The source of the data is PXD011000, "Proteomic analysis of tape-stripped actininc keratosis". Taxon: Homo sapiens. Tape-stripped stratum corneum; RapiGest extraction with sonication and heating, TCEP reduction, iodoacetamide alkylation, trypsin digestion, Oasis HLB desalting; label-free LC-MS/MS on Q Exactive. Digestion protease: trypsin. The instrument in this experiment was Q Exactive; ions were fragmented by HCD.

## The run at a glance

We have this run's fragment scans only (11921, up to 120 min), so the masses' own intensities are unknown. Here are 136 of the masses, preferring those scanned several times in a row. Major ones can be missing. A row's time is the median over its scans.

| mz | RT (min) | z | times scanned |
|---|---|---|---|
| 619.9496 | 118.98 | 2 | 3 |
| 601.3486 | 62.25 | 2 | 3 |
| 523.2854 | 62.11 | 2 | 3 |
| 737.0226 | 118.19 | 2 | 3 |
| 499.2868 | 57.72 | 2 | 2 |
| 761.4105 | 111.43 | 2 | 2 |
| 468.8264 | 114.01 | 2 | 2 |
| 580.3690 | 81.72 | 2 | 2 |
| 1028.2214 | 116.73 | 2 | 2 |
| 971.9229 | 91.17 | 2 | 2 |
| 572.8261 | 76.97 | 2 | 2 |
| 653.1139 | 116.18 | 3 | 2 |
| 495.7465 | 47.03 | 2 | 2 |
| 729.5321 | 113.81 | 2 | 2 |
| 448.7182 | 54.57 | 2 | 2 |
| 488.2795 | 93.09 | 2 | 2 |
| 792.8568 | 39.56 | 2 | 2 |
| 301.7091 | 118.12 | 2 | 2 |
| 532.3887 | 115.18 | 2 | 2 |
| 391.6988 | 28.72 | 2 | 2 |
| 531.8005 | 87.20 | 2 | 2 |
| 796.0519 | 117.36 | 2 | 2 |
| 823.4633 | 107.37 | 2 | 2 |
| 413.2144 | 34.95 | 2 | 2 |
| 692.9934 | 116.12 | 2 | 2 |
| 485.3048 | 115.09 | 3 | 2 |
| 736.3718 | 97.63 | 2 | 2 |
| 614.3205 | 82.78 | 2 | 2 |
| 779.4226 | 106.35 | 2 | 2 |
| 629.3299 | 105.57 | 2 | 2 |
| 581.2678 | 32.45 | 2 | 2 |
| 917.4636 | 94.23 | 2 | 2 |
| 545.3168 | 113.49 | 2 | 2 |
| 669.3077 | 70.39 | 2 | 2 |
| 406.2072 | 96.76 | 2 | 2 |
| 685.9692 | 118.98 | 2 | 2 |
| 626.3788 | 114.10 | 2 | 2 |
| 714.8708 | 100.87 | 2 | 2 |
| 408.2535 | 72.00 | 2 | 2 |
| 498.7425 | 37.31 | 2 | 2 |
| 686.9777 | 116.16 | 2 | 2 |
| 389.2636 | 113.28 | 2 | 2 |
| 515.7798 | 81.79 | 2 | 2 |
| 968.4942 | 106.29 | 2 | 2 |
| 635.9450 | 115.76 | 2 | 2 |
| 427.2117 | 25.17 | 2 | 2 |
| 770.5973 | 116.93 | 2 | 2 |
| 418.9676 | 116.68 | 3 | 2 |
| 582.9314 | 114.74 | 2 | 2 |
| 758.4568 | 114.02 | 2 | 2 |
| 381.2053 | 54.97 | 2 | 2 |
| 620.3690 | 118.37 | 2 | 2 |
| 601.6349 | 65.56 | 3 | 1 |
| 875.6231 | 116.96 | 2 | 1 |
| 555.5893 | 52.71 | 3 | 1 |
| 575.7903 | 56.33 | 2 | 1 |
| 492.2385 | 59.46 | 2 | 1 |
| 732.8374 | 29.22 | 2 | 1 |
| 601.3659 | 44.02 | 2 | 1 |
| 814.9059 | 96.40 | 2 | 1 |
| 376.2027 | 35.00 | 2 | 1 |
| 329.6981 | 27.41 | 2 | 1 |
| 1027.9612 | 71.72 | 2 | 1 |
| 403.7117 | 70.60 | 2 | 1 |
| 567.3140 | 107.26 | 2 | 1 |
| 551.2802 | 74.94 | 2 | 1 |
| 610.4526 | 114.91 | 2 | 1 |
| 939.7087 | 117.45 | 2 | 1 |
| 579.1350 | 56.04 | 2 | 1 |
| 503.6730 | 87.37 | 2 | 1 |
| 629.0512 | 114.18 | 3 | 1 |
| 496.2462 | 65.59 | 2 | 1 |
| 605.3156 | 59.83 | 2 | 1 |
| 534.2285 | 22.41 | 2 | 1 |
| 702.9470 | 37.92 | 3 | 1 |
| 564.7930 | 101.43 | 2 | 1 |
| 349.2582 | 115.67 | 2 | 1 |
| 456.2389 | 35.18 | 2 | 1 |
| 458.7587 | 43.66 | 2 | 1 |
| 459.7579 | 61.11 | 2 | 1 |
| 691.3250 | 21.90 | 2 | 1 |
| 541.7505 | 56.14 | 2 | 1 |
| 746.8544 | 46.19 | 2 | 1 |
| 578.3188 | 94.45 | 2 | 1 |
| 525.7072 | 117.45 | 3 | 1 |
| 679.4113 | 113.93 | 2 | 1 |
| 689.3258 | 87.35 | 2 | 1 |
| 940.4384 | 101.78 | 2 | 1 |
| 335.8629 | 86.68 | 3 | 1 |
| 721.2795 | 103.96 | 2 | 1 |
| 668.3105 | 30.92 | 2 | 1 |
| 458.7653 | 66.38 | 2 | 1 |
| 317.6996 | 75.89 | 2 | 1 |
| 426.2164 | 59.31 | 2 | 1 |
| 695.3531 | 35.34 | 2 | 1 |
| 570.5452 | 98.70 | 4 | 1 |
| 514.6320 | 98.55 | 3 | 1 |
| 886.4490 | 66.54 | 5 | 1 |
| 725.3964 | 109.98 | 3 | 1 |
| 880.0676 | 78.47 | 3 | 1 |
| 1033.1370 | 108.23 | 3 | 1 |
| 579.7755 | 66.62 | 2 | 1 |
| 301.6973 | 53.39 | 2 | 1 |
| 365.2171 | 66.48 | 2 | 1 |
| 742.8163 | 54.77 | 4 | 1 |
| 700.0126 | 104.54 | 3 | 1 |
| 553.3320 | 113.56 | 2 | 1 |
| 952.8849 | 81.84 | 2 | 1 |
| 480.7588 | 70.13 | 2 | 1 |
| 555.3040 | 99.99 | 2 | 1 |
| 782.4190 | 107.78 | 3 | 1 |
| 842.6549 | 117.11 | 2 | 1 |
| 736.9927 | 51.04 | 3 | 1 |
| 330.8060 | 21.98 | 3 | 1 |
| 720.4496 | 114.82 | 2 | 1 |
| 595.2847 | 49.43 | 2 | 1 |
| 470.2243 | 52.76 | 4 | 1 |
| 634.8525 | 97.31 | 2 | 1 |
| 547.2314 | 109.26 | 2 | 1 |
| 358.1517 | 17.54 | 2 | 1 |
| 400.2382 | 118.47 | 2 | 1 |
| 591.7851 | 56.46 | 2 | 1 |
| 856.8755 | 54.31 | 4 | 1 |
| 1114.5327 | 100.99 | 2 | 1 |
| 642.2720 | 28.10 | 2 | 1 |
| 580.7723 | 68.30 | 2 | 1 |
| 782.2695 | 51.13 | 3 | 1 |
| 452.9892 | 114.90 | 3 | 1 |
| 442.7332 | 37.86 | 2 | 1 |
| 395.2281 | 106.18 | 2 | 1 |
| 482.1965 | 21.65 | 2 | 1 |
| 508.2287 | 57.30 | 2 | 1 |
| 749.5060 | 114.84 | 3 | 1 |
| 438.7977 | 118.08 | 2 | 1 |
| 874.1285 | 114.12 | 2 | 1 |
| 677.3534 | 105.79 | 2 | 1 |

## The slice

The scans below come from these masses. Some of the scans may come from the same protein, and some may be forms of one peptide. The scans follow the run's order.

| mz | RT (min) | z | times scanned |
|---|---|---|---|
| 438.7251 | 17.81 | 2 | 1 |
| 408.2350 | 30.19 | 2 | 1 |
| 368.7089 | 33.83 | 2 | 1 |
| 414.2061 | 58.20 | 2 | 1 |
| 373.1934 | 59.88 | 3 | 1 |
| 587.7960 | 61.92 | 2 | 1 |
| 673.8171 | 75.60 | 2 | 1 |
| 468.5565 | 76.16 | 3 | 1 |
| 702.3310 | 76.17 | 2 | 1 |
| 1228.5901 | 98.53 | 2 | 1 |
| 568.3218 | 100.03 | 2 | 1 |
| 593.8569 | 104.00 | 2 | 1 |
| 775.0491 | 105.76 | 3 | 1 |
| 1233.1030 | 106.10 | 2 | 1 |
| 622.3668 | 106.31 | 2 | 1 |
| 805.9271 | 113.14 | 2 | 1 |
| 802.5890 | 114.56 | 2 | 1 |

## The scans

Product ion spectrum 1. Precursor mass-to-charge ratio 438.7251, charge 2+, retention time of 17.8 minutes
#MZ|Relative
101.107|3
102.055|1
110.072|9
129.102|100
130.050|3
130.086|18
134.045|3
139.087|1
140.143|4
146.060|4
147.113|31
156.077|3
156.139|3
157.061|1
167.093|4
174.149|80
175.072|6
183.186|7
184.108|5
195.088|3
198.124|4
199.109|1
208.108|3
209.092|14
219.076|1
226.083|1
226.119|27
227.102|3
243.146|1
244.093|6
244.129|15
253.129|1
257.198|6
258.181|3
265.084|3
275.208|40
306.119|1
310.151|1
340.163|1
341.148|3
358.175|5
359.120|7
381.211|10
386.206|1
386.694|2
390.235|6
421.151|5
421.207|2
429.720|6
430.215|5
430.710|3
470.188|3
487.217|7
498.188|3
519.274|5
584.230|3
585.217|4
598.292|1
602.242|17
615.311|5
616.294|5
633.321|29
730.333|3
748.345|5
Fragment assignments: none
Suggested sequence: unknown

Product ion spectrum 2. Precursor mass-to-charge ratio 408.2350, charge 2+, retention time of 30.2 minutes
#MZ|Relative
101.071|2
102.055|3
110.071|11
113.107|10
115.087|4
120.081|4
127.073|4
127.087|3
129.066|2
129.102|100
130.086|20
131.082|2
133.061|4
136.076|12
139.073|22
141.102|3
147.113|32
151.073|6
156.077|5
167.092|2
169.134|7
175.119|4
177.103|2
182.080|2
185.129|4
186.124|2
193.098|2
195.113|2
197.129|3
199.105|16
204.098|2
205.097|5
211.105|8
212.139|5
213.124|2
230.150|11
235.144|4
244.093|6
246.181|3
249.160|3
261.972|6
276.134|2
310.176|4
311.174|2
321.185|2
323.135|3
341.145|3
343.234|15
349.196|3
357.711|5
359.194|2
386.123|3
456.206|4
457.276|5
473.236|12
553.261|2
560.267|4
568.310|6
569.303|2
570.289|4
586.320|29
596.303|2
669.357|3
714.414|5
Fragment assignments:
147.113: y1+ +K
246.181: y2+ +V
343.234: y3+ +P
457.276: y4+ +N
586.320: y5+ +E
714.414: y6+ +K
357.711: y6++
230.150: b2+ +TK
359.194: b3+ +E
473.236: b4+ +N
570.289: b5+ +P
669.357: b6+ +V
129.102: y1-H2O+
130.086: y1-NH3+
568.310: y5-H2O+
349.196: y6-NH3++
212.139: b2-H2O+
213.124: b2-NH3+
456.206: b4-NH3+
553.261: b5-NH3+
311.174: NPV internal
323.135: ENP-H2O internal
341.145: ENP internal
102.055: immonium E
Suggested sequence: TKENPVK [high, 99%]
Source protein: Corneodesmosin (CDSN, Q15517)

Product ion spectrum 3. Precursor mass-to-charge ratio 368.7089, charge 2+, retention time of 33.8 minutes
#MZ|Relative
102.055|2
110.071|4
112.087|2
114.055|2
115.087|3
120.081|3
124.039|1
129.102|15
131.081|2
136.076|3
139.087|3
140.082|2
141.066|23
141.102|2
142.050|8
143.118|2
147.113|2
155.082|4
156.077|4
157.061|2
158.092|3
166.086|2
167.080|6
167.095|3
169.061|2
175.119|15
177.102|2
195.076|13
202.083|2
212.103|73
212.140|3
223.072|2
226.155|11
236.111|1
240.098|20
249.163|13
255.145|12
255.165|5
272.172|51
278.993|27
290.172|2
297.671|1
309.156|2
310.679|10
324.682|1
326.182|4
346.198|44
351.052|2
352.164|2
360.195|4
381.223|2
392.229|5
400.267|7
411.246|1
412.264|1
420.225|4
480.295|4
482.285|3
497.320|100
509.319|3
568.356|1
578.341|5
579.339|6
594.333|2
Fragment assignments:
175.119: y1+ +R
272.172: y2+ +P
400.267: y3+ +K
497.320: y4+ +P
249.163: y4++
568.356: y5+ +A
169.061: b2+ +[Gln->pyro-Glu]-QG
240.098: b3+ +A
158.092: y1-NH3+
255.145: y2-NH3+
480.295: y4-NH3+
223.072: b3-NH3+
141.066: a2+
212.103: a3+
360.195: parent-NH3++
226.155: PK internal
112.087: immonium R-NH3
Suggested sequence: [Gln->pyro-Glu]-QGAPKPR [high, 98%]
Source protein: Pre-mRNA-splicing factor SYF1 (XAB2, Q9HCS7)

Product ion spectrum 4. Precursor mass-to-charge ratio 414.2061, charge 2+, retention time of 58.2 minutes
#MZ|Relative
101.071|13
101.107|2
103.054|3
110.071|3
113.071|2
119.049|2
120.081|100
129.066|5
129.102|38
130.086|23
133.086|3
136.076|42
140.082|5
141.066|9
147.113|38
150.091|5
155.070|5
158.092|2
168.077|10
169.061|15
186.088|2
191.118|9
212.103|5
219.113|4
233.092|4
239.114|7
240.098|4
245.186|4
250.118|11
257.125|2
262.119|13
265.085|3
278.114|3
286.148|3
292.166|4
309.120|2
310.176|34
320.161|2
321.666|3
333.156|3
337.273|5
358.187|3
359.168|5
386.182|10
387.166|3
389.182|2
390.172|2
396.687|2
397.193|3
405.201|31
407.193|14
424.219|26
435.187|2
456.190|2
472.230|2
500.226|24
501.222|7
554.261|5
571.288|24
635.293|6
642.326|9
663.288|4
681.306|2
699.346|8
Fragment assignments:
147.113: y1+ +K
310.176: y2+ +Y
424.219: y3+ +N
571.288: y4+ +F
286.148: y4++
642.326: y5+ +A
321.666: y5++
699.346: y6+ +G
186.088: b2+ +QG
257.125: b3+ +A
681.306: b6+ +FNY
129.102: y1-H2O+
130.086: y1-NH3+
292.166: y2-H2O+
407.193: y3-NH3+
554.261: y4-NH3+
168.077: b2-H2O+
169.061: b2-NH3+
239.114: b3-H2O+
240.098: b3-NH3+
386.182: b4-H2O+
387.166: b4-NH3+
500.226: b5-H2O+
663.288: b6-H2O+
101.071: a1+
158.092: a2+
405.201: parent-H2O++
129.066: GA internal
191.118: AF-CO internal
219.113: AF internal
250.118: NY-CO internal
262.119: FN internal
278.114: NY internal
333.156: AFN internal
101.107: immonium K
120.081: immonium F
136.076: immonium Y
Suggested sequence: QGAFNYK [high, 99%]
Source protein: Prolactin-inducible protein (PIP, P12273)

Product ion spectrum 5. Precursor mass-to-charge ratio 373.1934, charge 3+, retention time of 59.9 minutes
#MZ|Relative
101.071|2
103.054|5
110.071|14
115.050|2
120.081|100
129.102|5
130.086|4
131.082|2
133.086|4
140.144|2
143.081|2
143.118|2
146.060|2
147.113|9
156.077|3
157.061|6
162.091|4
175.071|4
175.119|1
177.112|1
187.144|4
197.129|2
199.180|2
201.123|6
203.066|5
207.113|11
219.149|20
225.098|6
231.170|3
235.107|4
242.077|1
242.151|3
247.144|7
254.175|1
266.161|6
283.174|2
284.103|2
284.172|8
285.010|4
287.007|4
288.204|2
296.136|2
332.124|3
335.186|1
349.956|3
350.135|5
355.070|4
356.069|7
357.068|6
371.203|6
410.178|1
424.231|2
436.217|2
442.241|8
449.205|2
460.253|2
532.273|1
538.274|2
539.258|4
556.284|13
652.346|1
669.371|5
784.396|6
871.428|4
Fragment assignments:
147.113: y1+ +K
284.172: y2+ +H
371.203: y3+ +S
442.241: y4+ +A
556.284: y5+ +N
669.371: y6+ +I
335.186: y6++
784.396: y7+ +D
871.428: y8+ +S
436.217: y8++
247.144: b2+ +VF
449.205: b4+ +SD
129.102: y1-H2O+
130.086: y1-NH3+
266.161: y2-H2O+
424.231: y4-H2O+
538.274: y5-H2O+
539.258: y5-NH3+
652.346: y6-NH3+
219.149: a2+
175.071: SD-CO internal
203.066: SD internal
207.113: FS-CO internal
225.098: SH internal
235.107: FS internal
296.136: ASH internal
332.124: FSD-H2O internal
350.135: FSD internal
410.178: NASH internal
110.071: immonium H
120.081: immonium F
Suggested sequence: VFSDINASHK [high, 99%]
Source protein: Serpin B7 (SERPINB7, O75635)

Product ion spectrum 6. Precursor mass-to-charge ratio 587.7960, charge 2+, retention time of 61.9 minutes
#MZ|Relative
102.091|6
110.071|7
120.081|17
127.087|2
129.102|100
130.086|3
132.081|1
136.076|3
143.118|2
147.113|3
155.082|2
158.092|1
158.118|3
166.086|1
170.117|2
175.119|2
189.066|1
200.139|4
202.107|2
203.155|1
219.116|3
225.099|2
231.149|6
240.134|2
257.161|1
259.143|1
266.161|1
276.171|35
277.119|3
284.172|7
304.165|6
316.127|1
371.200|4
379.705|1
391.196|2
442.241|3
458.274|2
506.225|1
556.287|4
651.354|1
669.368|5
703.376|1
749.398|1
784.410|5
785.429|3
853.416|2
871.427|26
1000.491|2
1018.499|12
Compared with scan 5, this peptide measures about 57.02 Da heavier. Shared peaks include that scan's y1+, y2+, y3+, y4+, y5+, y6+ and y8+. Moved by the same mass: scan 5's b2+ to 304.165, b4+ to 506.225.
Fragment assignments:
147.113: y1+ +K
284.172: y2+ +H
371.200: y3+ +S
442.241: y4+ +A
556.287: y5+ +N
669.368: y6+ +I
871.427: y8+ +SD
1018.499: y9+ +F
304.165: b2+ +[Carbamidomethyl]-VF
391.196: b3+ +S
506.225: b4+ +D
130.086: y1-NH3+
266.161: y2-H2O+
651.354: y6-H2O+
853.416: y8-H2O+
1000.491: y9-H2O+
129.102: a1+
276.171: a2+
225.099: SH internal
110.071: immonium H
120.081: immonium F
Suggested sequence: [Carbamidomethyl]-VFSDINASHK [fairly high, 85%]; something else [very low, 15%]
Source protein: Serpin B7 (SERPINB7, O75635)

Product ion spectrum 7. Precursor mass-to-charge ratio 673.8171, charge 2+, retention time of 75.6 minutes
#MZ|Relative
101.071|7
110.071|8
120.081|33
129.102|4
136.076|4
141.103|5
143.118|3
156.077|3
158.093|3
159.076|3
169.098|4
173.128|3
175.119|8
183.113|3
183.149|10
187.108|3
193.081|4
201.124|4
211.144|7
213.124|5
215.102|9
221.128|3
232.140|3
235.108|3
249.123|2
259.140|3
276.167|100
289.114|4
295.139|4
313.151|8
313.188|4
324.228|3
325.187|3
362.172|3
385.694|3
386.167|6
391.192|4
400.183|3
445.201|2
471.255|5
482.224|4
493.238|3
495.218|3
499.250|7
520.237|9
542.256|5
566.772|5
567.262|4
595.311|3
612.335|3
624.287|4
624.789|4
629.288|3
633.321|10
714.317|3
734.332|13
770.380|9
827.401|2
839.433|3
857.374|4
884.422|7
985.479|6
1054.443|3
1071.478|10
Fragment assignments:
175.119: y1+ +R
276.167: y2+ +T
391.192: y3+ +D
520.237: y4+ +E
633.321: y5+ +L
770.380: y6+ +H
385.694: y6++
884.422: y7+ +N
985.479: y8+ +T
493.238: y8++
566.772: y9++ +F
624.287: y10++ +D
215.102: b2+ +VD
362.172: b3+ +F
714.317: b6+ +TNH
827.401: b7+ +L
1071.478: b9+ +ED
158.093: y1-NH3+
259.140: y2-NH3+
1054.443: b9-NH3+
187.108: a2+
221.128: FT-CO internal
249.123: FT internal
495.218: HLED internal
110.071: immonium H
120.081: immonium F
624.789: y10++ isotope
Suggested sequence: VDFTNHLEDTR [fairly high, 90%]
Source protein: Serpin B7 (SERPINB7, O75635)

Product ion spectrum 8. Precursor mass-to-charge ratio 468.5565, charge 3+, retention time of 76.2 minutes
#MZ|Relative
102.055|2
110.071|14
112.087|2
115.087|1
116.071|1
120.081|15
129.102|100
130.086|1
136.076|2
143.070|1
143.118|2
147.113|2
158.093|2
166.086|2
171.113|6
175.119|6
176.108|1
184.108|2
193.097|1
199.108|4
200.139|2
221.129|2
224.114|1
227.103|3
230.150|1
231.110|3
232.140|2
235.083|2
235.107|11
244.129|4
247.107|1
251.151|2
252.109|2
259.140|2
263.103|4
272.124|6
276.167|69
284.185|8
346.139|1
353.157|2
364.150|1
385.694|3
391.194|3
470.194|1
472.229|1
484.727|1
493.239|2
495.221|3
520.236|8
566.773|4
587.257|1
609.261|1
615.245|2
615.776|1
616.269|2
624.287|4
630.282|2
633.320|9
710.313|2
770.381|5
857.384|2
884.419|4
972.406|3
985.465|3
Compared with scan 7, the neutral mass is about 57.03 Da heavier. Shared peaks include that scan's y3+, y5+, y6+, y6++, y8+, y8++, y9++ and y10++. Moved by the same mass: that scan's b2+ to 272.124, b7+ to 884.419.
Fragment assignments:
175.119: y1+ +R
276.167: y2+ +T
391.194: y3+ +D
633.320: y5+ +LE
770.381: y6+ +H
385.694: y6++
985.465: y8+ +TN
493.239: y8++
566.773: y9++ +F
624.287: y10++ +D
272.124: b2+ +[Carbamidomethyl]-VD
520.236: b4+ +FT
884.419: b7+ +NHL
158.093: y1-NH3+
259.140: y2-NH3+
252.109: y4-NH3++
484.727: y8-NH3++
615.776: y10-NH3++
616.269: b5-H2O+
129.102: a1+
244.129: a2+
235.107: DF-CO internal
251.151: HL internal
263.103: DF internal
346.139: DFT-H2O internal
353.157: TNH internal
364.150: DFT internal
495.221: HLED internal
102.055: immonium E
110.071: immonium H
112.087: immonium R-NH3
120.081: immonium F
Suggested sequence: [Carbamidomethyl]-VDFTNHLEDTR [fairly high, 85%]; something else [very low, 15%]
Source protein: Serpin B7 (SERPINB7, O75635)

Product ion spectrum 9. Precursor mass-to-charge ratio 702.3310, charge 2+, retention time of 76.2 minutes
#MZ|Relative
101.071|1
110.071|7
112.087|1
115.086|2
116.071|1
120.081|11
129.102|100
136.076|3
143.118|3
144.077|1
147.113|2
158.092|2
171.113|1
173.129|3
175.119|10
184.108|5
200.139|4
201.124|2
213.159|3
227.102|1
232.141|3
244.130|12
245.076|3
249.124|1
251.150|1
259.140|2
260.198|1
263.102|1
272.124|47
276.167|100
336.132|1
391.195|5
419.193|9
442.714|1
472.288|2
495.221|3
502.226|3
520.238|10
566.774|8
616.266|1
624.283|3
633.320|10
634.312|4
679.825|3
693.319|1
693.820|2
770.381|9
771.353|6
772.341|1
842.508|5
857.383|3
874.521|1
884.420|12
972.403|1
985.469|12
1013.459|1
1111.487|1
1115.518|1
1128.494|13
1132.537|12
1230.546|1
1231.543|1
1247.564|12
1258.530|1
The same neutral mass as scan 8, in a different charge state and at about the same time. Shared peaks include scan 8's y1+, y2+, y3+, y5+, y6+, y8+, y9++ and y10++.
Fragment assignments:
175.119: y1+ +R
276.167: y2+ +T
391.195: y3+ +D
633.320: y5+ +LE
770.381: y6+ +H
985.469: y8+ +TN
1132.537: y9+ +F
566.774: y9++
1247.564: y10+ +D
624.283: y10++
272.124: b2+ +[Carbamidomethyl]-VD
419.193: b3+ +F
520.238: b4+ +T
771.353: b6+ +NH
884.420: b7+ +L
442.714: b7++
1013.459: b8+ +E
1128.494: b9+ +D
158.092: y1-NH3+
259.140: y2-NH3+
1115.518: y9-NH3+
1230.546: y10-NH3+
502.226: b4-H2O+
616.266: b5-H2O+
129.102: a1+
244.130: a2+
693.319: parent-H2O++
693.820: parent-NH3++
245.076: ED internal
249.124: FT internal
251.150: HL internal
263.102: DF internal
495.221: HLED internal
110.071: immonium H
112.087: immonium R-NH3
120.081: immonium F
1231.543: y10-NH3+ isotope
Suggested sequence: [Carbamidomethyl]-VDFTNHLEDTR [fairly high, 85%]; something else [very low, 15%]
Source protein: Serpin B7 (SERPINB7, O75635)

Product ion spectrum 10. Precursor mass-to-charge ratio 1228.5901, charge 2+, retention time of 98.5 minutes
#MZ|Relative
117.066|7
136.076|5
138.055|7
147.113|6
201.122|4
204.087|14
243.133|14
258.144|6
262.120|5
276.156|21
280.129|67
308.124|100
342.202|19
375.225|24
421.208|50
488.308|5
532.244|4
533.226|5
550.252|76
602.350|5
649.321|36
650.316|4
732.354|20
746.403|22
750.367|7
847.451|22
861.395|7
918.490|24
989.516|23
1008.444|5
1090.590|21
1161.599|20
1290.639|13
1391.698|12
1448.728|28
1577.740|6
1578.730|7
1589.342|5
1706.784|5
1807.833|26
Fragment assignments:
147.113: y1+ +K
276.156: y2+ +E
375.225: y3+ +V
488.308: y4+ +I
602.350: y5+ +N
746.403: y7+ +GS
847.451: y8+ +T
918.490: y9+ +A
989.516: y10+ +A
1090.590: y11+ +T
1161.599: y12+ +A
1290.639: y13+ +E
1391.698: y14+ +T
1448.728: y15+ +G
1706.784: y17+ +EE
1807.833: y18+ +T
308.124: b2+ +[Carbamidomethyl]-SY
421.208: b3+ +I
550.252: b4+ +E
649.321: b5+ +V
750.367: b6+ +T
1008.444: b8+ +EE
258.144: y2-H2O+
532.244: b4-H2O+
732.354: b6-H2O+
861.395: b7-H2O+
117.066: a1+
280.129: a2+
201.122: VT internal
243.133: IE internal
342.202: IEV internal
136.076: immonium Y
Suggested sequence: [Carbamidomethyl]-SYIEVTEEGTEATAATGSNIVEK [medium, 75%]; something else [very low, 25%]
Source protein: Serpin B7 (SERPINB7, O75635), if the peptide is right

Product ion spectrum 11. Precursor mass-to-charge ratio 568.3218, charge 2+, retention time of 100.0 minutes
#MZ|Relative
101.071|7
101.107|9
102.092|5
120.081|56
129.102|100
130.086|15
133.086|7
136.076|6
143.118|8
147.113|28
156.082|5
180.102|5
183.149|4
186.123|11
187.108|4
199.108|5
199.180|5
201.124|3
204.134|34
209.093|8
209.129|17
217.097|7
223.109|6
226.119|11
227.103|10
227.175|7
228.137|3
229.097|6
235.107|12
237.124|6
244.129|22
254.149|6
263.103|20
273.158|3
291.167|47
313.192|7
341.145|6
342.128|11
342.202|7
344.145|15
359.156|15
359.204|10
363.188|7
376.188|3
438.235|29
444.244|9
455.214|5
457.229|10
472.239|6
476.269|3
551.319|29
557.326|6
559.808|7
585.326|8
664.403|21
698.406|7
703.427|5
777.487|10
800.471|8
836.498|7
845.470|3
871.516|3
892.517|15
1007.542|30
Fragment assignments:
147.113: y1+ +K
204.134: y2+ +G
291.167: y3+ +S
438.235: y4+ +F
551.319: y5+ +L
664.403: y6+ +I
777.487: y7+ +I
892.517: y8+ +D
1007.542: y9+ +D
244.129: b2+ +KD
359.156: b3+ +D
472.239: b4+ +I
585.326: b5+ +I
698.406: b6+ +L
845.470: b7+ +F
129.102: y1-H2O+
130.086: y1-NH3+
186.123: y2-H2O+
187.108: y2-NH3+
273.158: y3-H2O+
226.119: b2-H2O+
227.103: b2-NH3+
341.145: b3-H2O+
342.128: b3-NH3+
455.214: b4-NH3+
101.107: a1+
444.244: a4+
557.326: a5+
559.808: parent-NH3++
199.180: II-CO internal
217.097: FS-H2O internal
227.175: II internal
235.107: FS internal
342.202: DII internal
344.145: DDI internal
457.229: DDII internal
120.081: immonium F
Suggested sequence: KDDIILFSGK [high, 99%]
Source protein: Serpin B7 (SERPINB7, O75635)

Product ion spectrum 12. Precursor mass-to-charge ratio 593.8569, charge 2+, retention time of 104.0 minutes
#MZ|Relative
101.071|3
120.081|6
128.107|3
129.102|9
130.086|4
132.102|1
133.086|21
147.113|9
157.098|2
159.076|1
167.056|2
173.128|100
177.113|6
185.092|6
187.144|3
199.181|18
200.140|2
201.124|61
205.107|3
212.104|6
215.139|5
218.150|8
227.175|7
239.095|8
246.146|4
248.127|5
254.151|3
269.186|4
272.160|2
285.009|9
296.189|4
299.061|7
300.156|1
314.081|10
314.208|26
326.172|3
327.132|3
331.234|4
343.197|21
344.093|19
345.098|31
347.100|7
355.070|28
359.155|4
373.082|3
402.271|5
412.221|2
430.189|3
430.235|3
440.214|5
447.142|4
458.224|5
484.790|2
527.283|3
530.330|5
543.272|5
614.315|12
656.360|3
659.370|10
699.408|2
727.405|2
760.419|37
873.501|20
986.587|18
Fragment assignments:
147.113: y1+ +K
218.150: y2+ +A
331.234: y3+ +L
402.271: y4+ +A
530.330: y5+ +Q
659.370: y6+ +E
760.419: y7+ +T
873.501: y8+ +L
986.587: y9+ +L
201.124: b2+ +SI
314.208: b3+ +L
129.102: y1-H2O+
130.086: y1-NH3+
200.140: y2-H2O+
484.790: y9-H2O++
173.128: a2+
187.144: LT-CO internal
199.181: IL-CO internal
215.139: LT internal
227.175: IL internal
359.155: TEQ internal
101.071: immonium Q
Suggested sequence: SILLTEQALAK [high, 99%]
Source protein: Extracellular glycoprotein lacritin (LACRT, Q9GZZ8)

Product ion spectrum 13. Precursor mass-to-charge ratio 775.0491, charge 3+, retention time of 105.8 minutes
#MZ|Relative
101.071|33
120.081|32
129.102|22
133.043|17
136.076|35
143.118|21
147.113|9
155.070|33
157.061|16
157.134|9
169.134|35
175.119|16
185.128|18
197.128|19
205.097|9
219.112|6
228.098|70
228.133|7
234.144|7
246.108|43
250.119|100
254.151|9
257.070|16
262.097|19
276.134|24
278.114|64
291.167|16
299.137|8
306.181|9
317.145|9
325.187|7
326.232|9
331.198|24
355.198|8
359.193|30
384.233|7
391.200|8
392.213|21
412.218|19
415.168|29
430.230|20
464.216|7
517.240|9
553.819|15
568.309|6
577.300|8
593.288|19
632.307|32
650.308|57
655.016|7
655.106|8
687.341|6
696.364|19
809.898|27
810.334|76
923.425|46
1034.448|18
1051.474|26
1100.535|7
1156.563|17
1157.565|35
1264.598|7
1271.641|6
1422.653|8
Fragment assignments:
147.113: y1+ +K
234.144: y2+ +S
291.167: y3+ +G
392.213: y4+ +T
593.288: y7+ +GGS
650.308: y8+ +G
810.334: y9+ +C[Carbamidomethyl]
923.425: y10+ +L
1051.474: y11+ +Q
1264.598: y14+ +GGV
1422.653: y16+ +GT
809.898: y18++ +PV
246.108: b3+ +SSA
359.193: b4+ +I
430.230: b5+ +A
577.300: b6+ +F
129.102: y1-H2O+
632.307: y8-H2O+
317.145: y8-NH3++
1034.448: y11-NH3+
517.240: y11-H2O++
157.061: b2-H2O+
228.098: b3-H2O+
412.218: b5-H2O+
687.341: b7-H2O+
1156.563: b13-NH3+
331.198: a4+
157.134: AI-CO internal
169.134: PV-CO internal
185.128: AI internal
197.128: PV internal
219.112: AF internal
228.133: VQ internal
254.151: PVG internal
276.134: FQ internal
325.187: QPV internal
355.198: PVGT internal
101.071: immonium Q
120.081: immonium F
133.043: immonium C(cam)
Suggested sequence: SSAIAFQPVGTGGVQLC[Carbamidomethyl]GGGSTGSK [high, 99%]
Source protein: Corneodesmosin (CDSN, Q15517)

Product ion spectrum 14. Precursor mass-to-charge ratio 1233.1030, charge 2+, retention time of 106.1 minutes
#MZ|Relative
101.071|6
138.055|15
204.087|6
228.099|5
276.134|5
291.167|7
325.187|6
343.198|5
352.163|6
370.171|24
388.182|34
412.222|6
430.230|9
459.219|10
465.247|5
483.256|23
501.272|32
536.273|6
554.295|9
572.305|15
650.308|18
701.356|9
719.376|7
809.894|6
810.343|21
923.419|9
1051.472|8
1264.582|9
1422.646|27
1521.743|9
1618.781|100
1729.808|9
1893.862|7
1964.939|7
Relative to scan 13, this peptide measures about 142.07 Da heavier. Shared peaks include scan 13's y3+, y8+, y9+, y10+, y11+, y14+, y16+ and y18++. Moved by the same mass: scan 13's b3+ to 388.182 (b5+ here), b4+ to 501.272 (b6+ here), b5+ to 572.305 (b7+ here), b6+ to 719.376 (b8+ here).
Fragment assignments:
291.167: y3+ +GSK
536.273: y6+ +GST
650.308: y8+ +GG
810.343: y9+ +C[Carbamidomethyl]
923.419: y10+ +L
1051.472: y11+ +Q
1264.582: y14+ +GGV
1422.646: y16+ +GT
1521.743: y17+ +V
1618.781: y18+ +P
809.894: y18++
1964.939: y21+ +AFQ
388.182: b5+
501.272: b6+ +I
572.305: b7+ +A
719.376: b8+ +F
1729.808: y19-NH3+
370.171: b5-H2O+
483.256: b6-H2O+
554.295: b7-H2O+
701.356: b8-H2O+
276.134: FQ internal
325.187: QPV internal
343.198: SAIA internal
101.071: immonium Q
Suggested sequence: AASSAIAFQPVGTGGVQLC[Carbamidomethyl]GGGSTGSK [high, 99%]
Source protein: Corneodesmosin (CDSN, Q15517)

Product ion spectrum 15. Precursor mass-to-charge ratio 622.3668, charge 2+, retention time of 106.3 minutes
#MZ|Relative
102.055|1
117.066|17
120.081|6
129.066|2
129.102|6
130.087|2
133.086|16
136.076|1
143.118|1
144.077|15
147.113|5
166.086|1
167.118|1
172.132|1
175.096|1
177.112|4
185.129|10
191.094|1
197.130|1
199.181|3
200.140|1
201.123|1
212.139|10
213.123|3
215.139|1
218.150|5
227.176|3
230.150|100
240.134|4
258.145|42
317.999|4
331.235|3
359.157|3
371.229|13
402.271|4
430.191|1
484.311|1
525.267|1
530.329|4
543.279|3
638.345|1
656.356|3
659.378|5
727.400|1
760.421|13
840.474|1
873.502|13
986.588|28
Compared with scan 12, the neutral mass is about 57.02 Da heavier. Shared peaks include that scan's y2+, y3+, y4+, y5+, y6+, y7+, y8+ and y9+. Moved by the same mass: that scan's b2+ to 258.145, b3+ to 371.229.
Fragment assignments:
147.113: y1+ +K
218.150: y2+ +A
331.235: y3+ +L
402.271: y4+ +A
530.329: y5+ +Q
659.378: y6+ +E
760.421: y7+ +T
873.502: y8+ +L
986.588: y9+ +L
258.145: b2+ +[Carbamidomethyl]-SI
371.229: b3+ +L
484.311: b4+ +L
129.102: y1-H2O+
130.087: y1-NH3+
200.140: y2-H2O+
201.123: y2-NH3+
240.134: b2-H2O+
117.066: a1+
230.150: a2+
185.129: AL internal
197.130: LT-H2O internal
199.181: IL-CO internal
215.139: LT internal
227.176: IL internal
359.157: TEQ internal
430.191: TEQA internal
102.055: immonium E
Suggested sequence: [Carbamidomethyl]-SILLTEQALAK [medium, 70%]; something else [very low, 30%]
Source protein: Extracellular glycoprotein lacritin (LACRT, Q9GZZ8), if the peptide is right

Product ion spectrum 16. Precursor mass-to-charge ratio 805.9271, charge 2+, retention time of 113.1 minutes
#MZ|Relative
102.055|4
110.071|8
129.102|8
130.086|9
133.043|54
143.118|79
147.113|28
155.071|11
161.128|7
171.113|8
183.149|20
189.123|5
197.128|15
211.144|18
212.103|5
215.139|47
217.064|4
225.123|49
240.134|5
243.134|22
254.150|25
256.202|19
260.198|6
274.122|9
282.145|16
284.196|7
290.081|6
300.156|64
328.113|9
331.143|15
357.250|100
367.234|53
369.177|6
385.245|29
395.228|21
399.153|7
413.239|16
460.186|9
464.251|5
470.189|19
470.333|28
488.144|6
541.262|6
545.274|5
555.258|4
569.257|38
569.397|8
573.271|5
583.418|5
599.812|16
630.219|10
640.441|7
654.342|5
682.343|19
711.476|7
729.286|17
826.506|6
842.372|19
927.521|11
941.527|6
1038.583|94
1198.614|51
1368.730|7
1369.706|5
Fragment assignments:
147.113: y1+ +K
260.198: y2+ +I
357.250: y3+ +P
470.333: y4+ +I
569.397: y5+ +V
640.441: y6+ +A
711.476: y7+ +A
826.506: y8+ +D
941.527: y9+ +D
1038.583: y10+ +P
1198.614: y11+ +C[Carbamidomethyl]
599.812: y11++
1368.730: y13+ +GI
243.134: b2+ +EL
300.156: b3+ +G
413.239: b4+ +I
573.271: b5+ +C[Carbamidomethyl]
129.102: y1-H2O+
130.086: y1-NH3+
225.123: b2-H2O+
282.145: b3-H2O+
395.228: b4-H2O+
555.258: b5-H2O+
102.055: a1+
215.139: a2+
385.245: a4+
545.274: a5+
143.118: LG-CO internal
171.113: LG internal
183.149: IP-CO internal
211.144: IP internal
274.122: IC[Carbamidomethyl] internal
284.196: LGI internal
328.113: PDD internal
331.143: GIC[Carbamidomethyl] internal
399.153: PDDA internal
470.189: PDDAA internal
488.144: C[Carbamidomethyl]PDD internal
569.257: PDDAAV internal
133.043: immonium C(cam)
Suggested sequence: ELGIC[Carbamidomethyl]PDDAAVIPIK [high, 99%]
Source protein: Prolactin-inducible protein (PIP, P12273)

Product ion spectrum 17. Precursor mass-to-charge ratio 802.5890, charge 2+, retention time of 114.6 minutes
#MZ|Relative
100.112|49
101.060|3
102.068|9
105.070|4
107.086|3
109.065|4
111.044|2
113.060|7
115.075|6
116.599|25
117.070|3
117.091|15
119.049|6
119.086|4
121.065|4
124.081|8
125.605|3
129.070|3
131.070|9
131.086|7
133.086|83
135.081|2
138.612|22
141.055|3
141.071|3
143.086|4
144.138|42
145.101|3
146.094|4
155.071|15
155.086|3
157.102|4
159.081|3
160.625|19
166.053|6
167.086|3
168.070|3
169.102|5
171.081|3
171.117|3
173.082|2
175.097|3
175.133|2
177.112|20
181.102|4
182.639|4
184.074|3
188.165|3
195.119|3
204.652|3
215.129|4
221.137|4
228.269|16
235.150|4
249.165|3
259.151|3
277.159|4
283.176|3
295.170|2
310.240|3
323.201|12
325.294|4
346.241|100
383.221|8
Fragment assignments: none
Suggested sequence: unassigned

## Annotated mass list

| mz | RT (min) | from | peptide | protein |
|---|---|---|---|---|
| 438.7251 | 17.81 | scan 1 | unknown | - |
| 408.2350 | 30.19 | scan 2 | TKENPVK | CDSN |
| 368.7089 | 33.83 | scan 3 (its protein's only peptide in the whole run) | [Gln->pyro-Glu]-QGAPKPR | XAB2 (rests on one peptide) |
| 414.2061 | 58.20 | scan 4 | QGAFNYK | PIP |
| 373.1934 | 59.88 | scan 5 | VFSDINASHK | SERPINB7 |
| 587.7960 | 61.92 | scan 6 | [Carbamidomethyl]-VFSDINASHK | SERPINB7 |
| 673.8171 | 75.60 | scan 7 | VDFTNHLEDTR | SERPINB7 |
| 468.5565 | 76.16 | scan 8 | [Carbamidomethyl]-VDFTNHLEDTR | SERPINB7 |
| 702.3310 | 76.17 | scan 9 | [Carbamidomethyl]-VDFTNHLEDTR | SERPINB7 |
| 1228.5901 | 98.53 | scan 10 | [Carbamidomethyl]-SYIEVTEEGTEATAATGSNIVEK (uncertain) | SERPINB7, if the peptide is right |
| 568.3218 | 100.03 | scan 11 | KDDIILFSGK | SERPINB7 |
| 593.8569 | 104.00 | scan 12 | SILLTEQALAK | LACRT |
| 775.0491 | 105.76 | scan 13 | SSAIAFQPVGTGGVQLC[Carbamidomethyl]GGGSTGSK | CDSN |
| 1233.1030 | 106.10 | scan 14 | AASSAIAFQPVGTGGVQLC[Carbamidomethyl]GGGSTGSK | CDSN |
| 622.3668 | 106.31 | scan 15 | [Carbamidomethyl]-SILLTEQALAK (uncertain) | LACRT, if the peptide is right |
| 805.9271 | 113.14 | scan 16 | ELGIC[Carbamidomethyl]PDDAAVIPIK | PIP |
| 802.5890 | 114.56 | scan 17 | unknown | - |

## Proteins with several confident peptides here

- Scans 2, 13 and 14: 3 peptides of Corneodesmosin (CDSN, Q15517). These scans cover residues 325-331 and 362-388 of its 529 residues.
- Scans 4 and 16: 2 peptides of Prolactin-inducible protein (PIP, P12273). These scans cover residues 79-85 and 119-133 of its 146 residues.
- Scans 5, 6, 7, 8, 9 and 11: 3 peptides of Serpin B7 (SERPINB7, O75635). These scans cover residues 83-92, 129-139 and 367-376 of its 380 residues. Scan 10 may belong here too.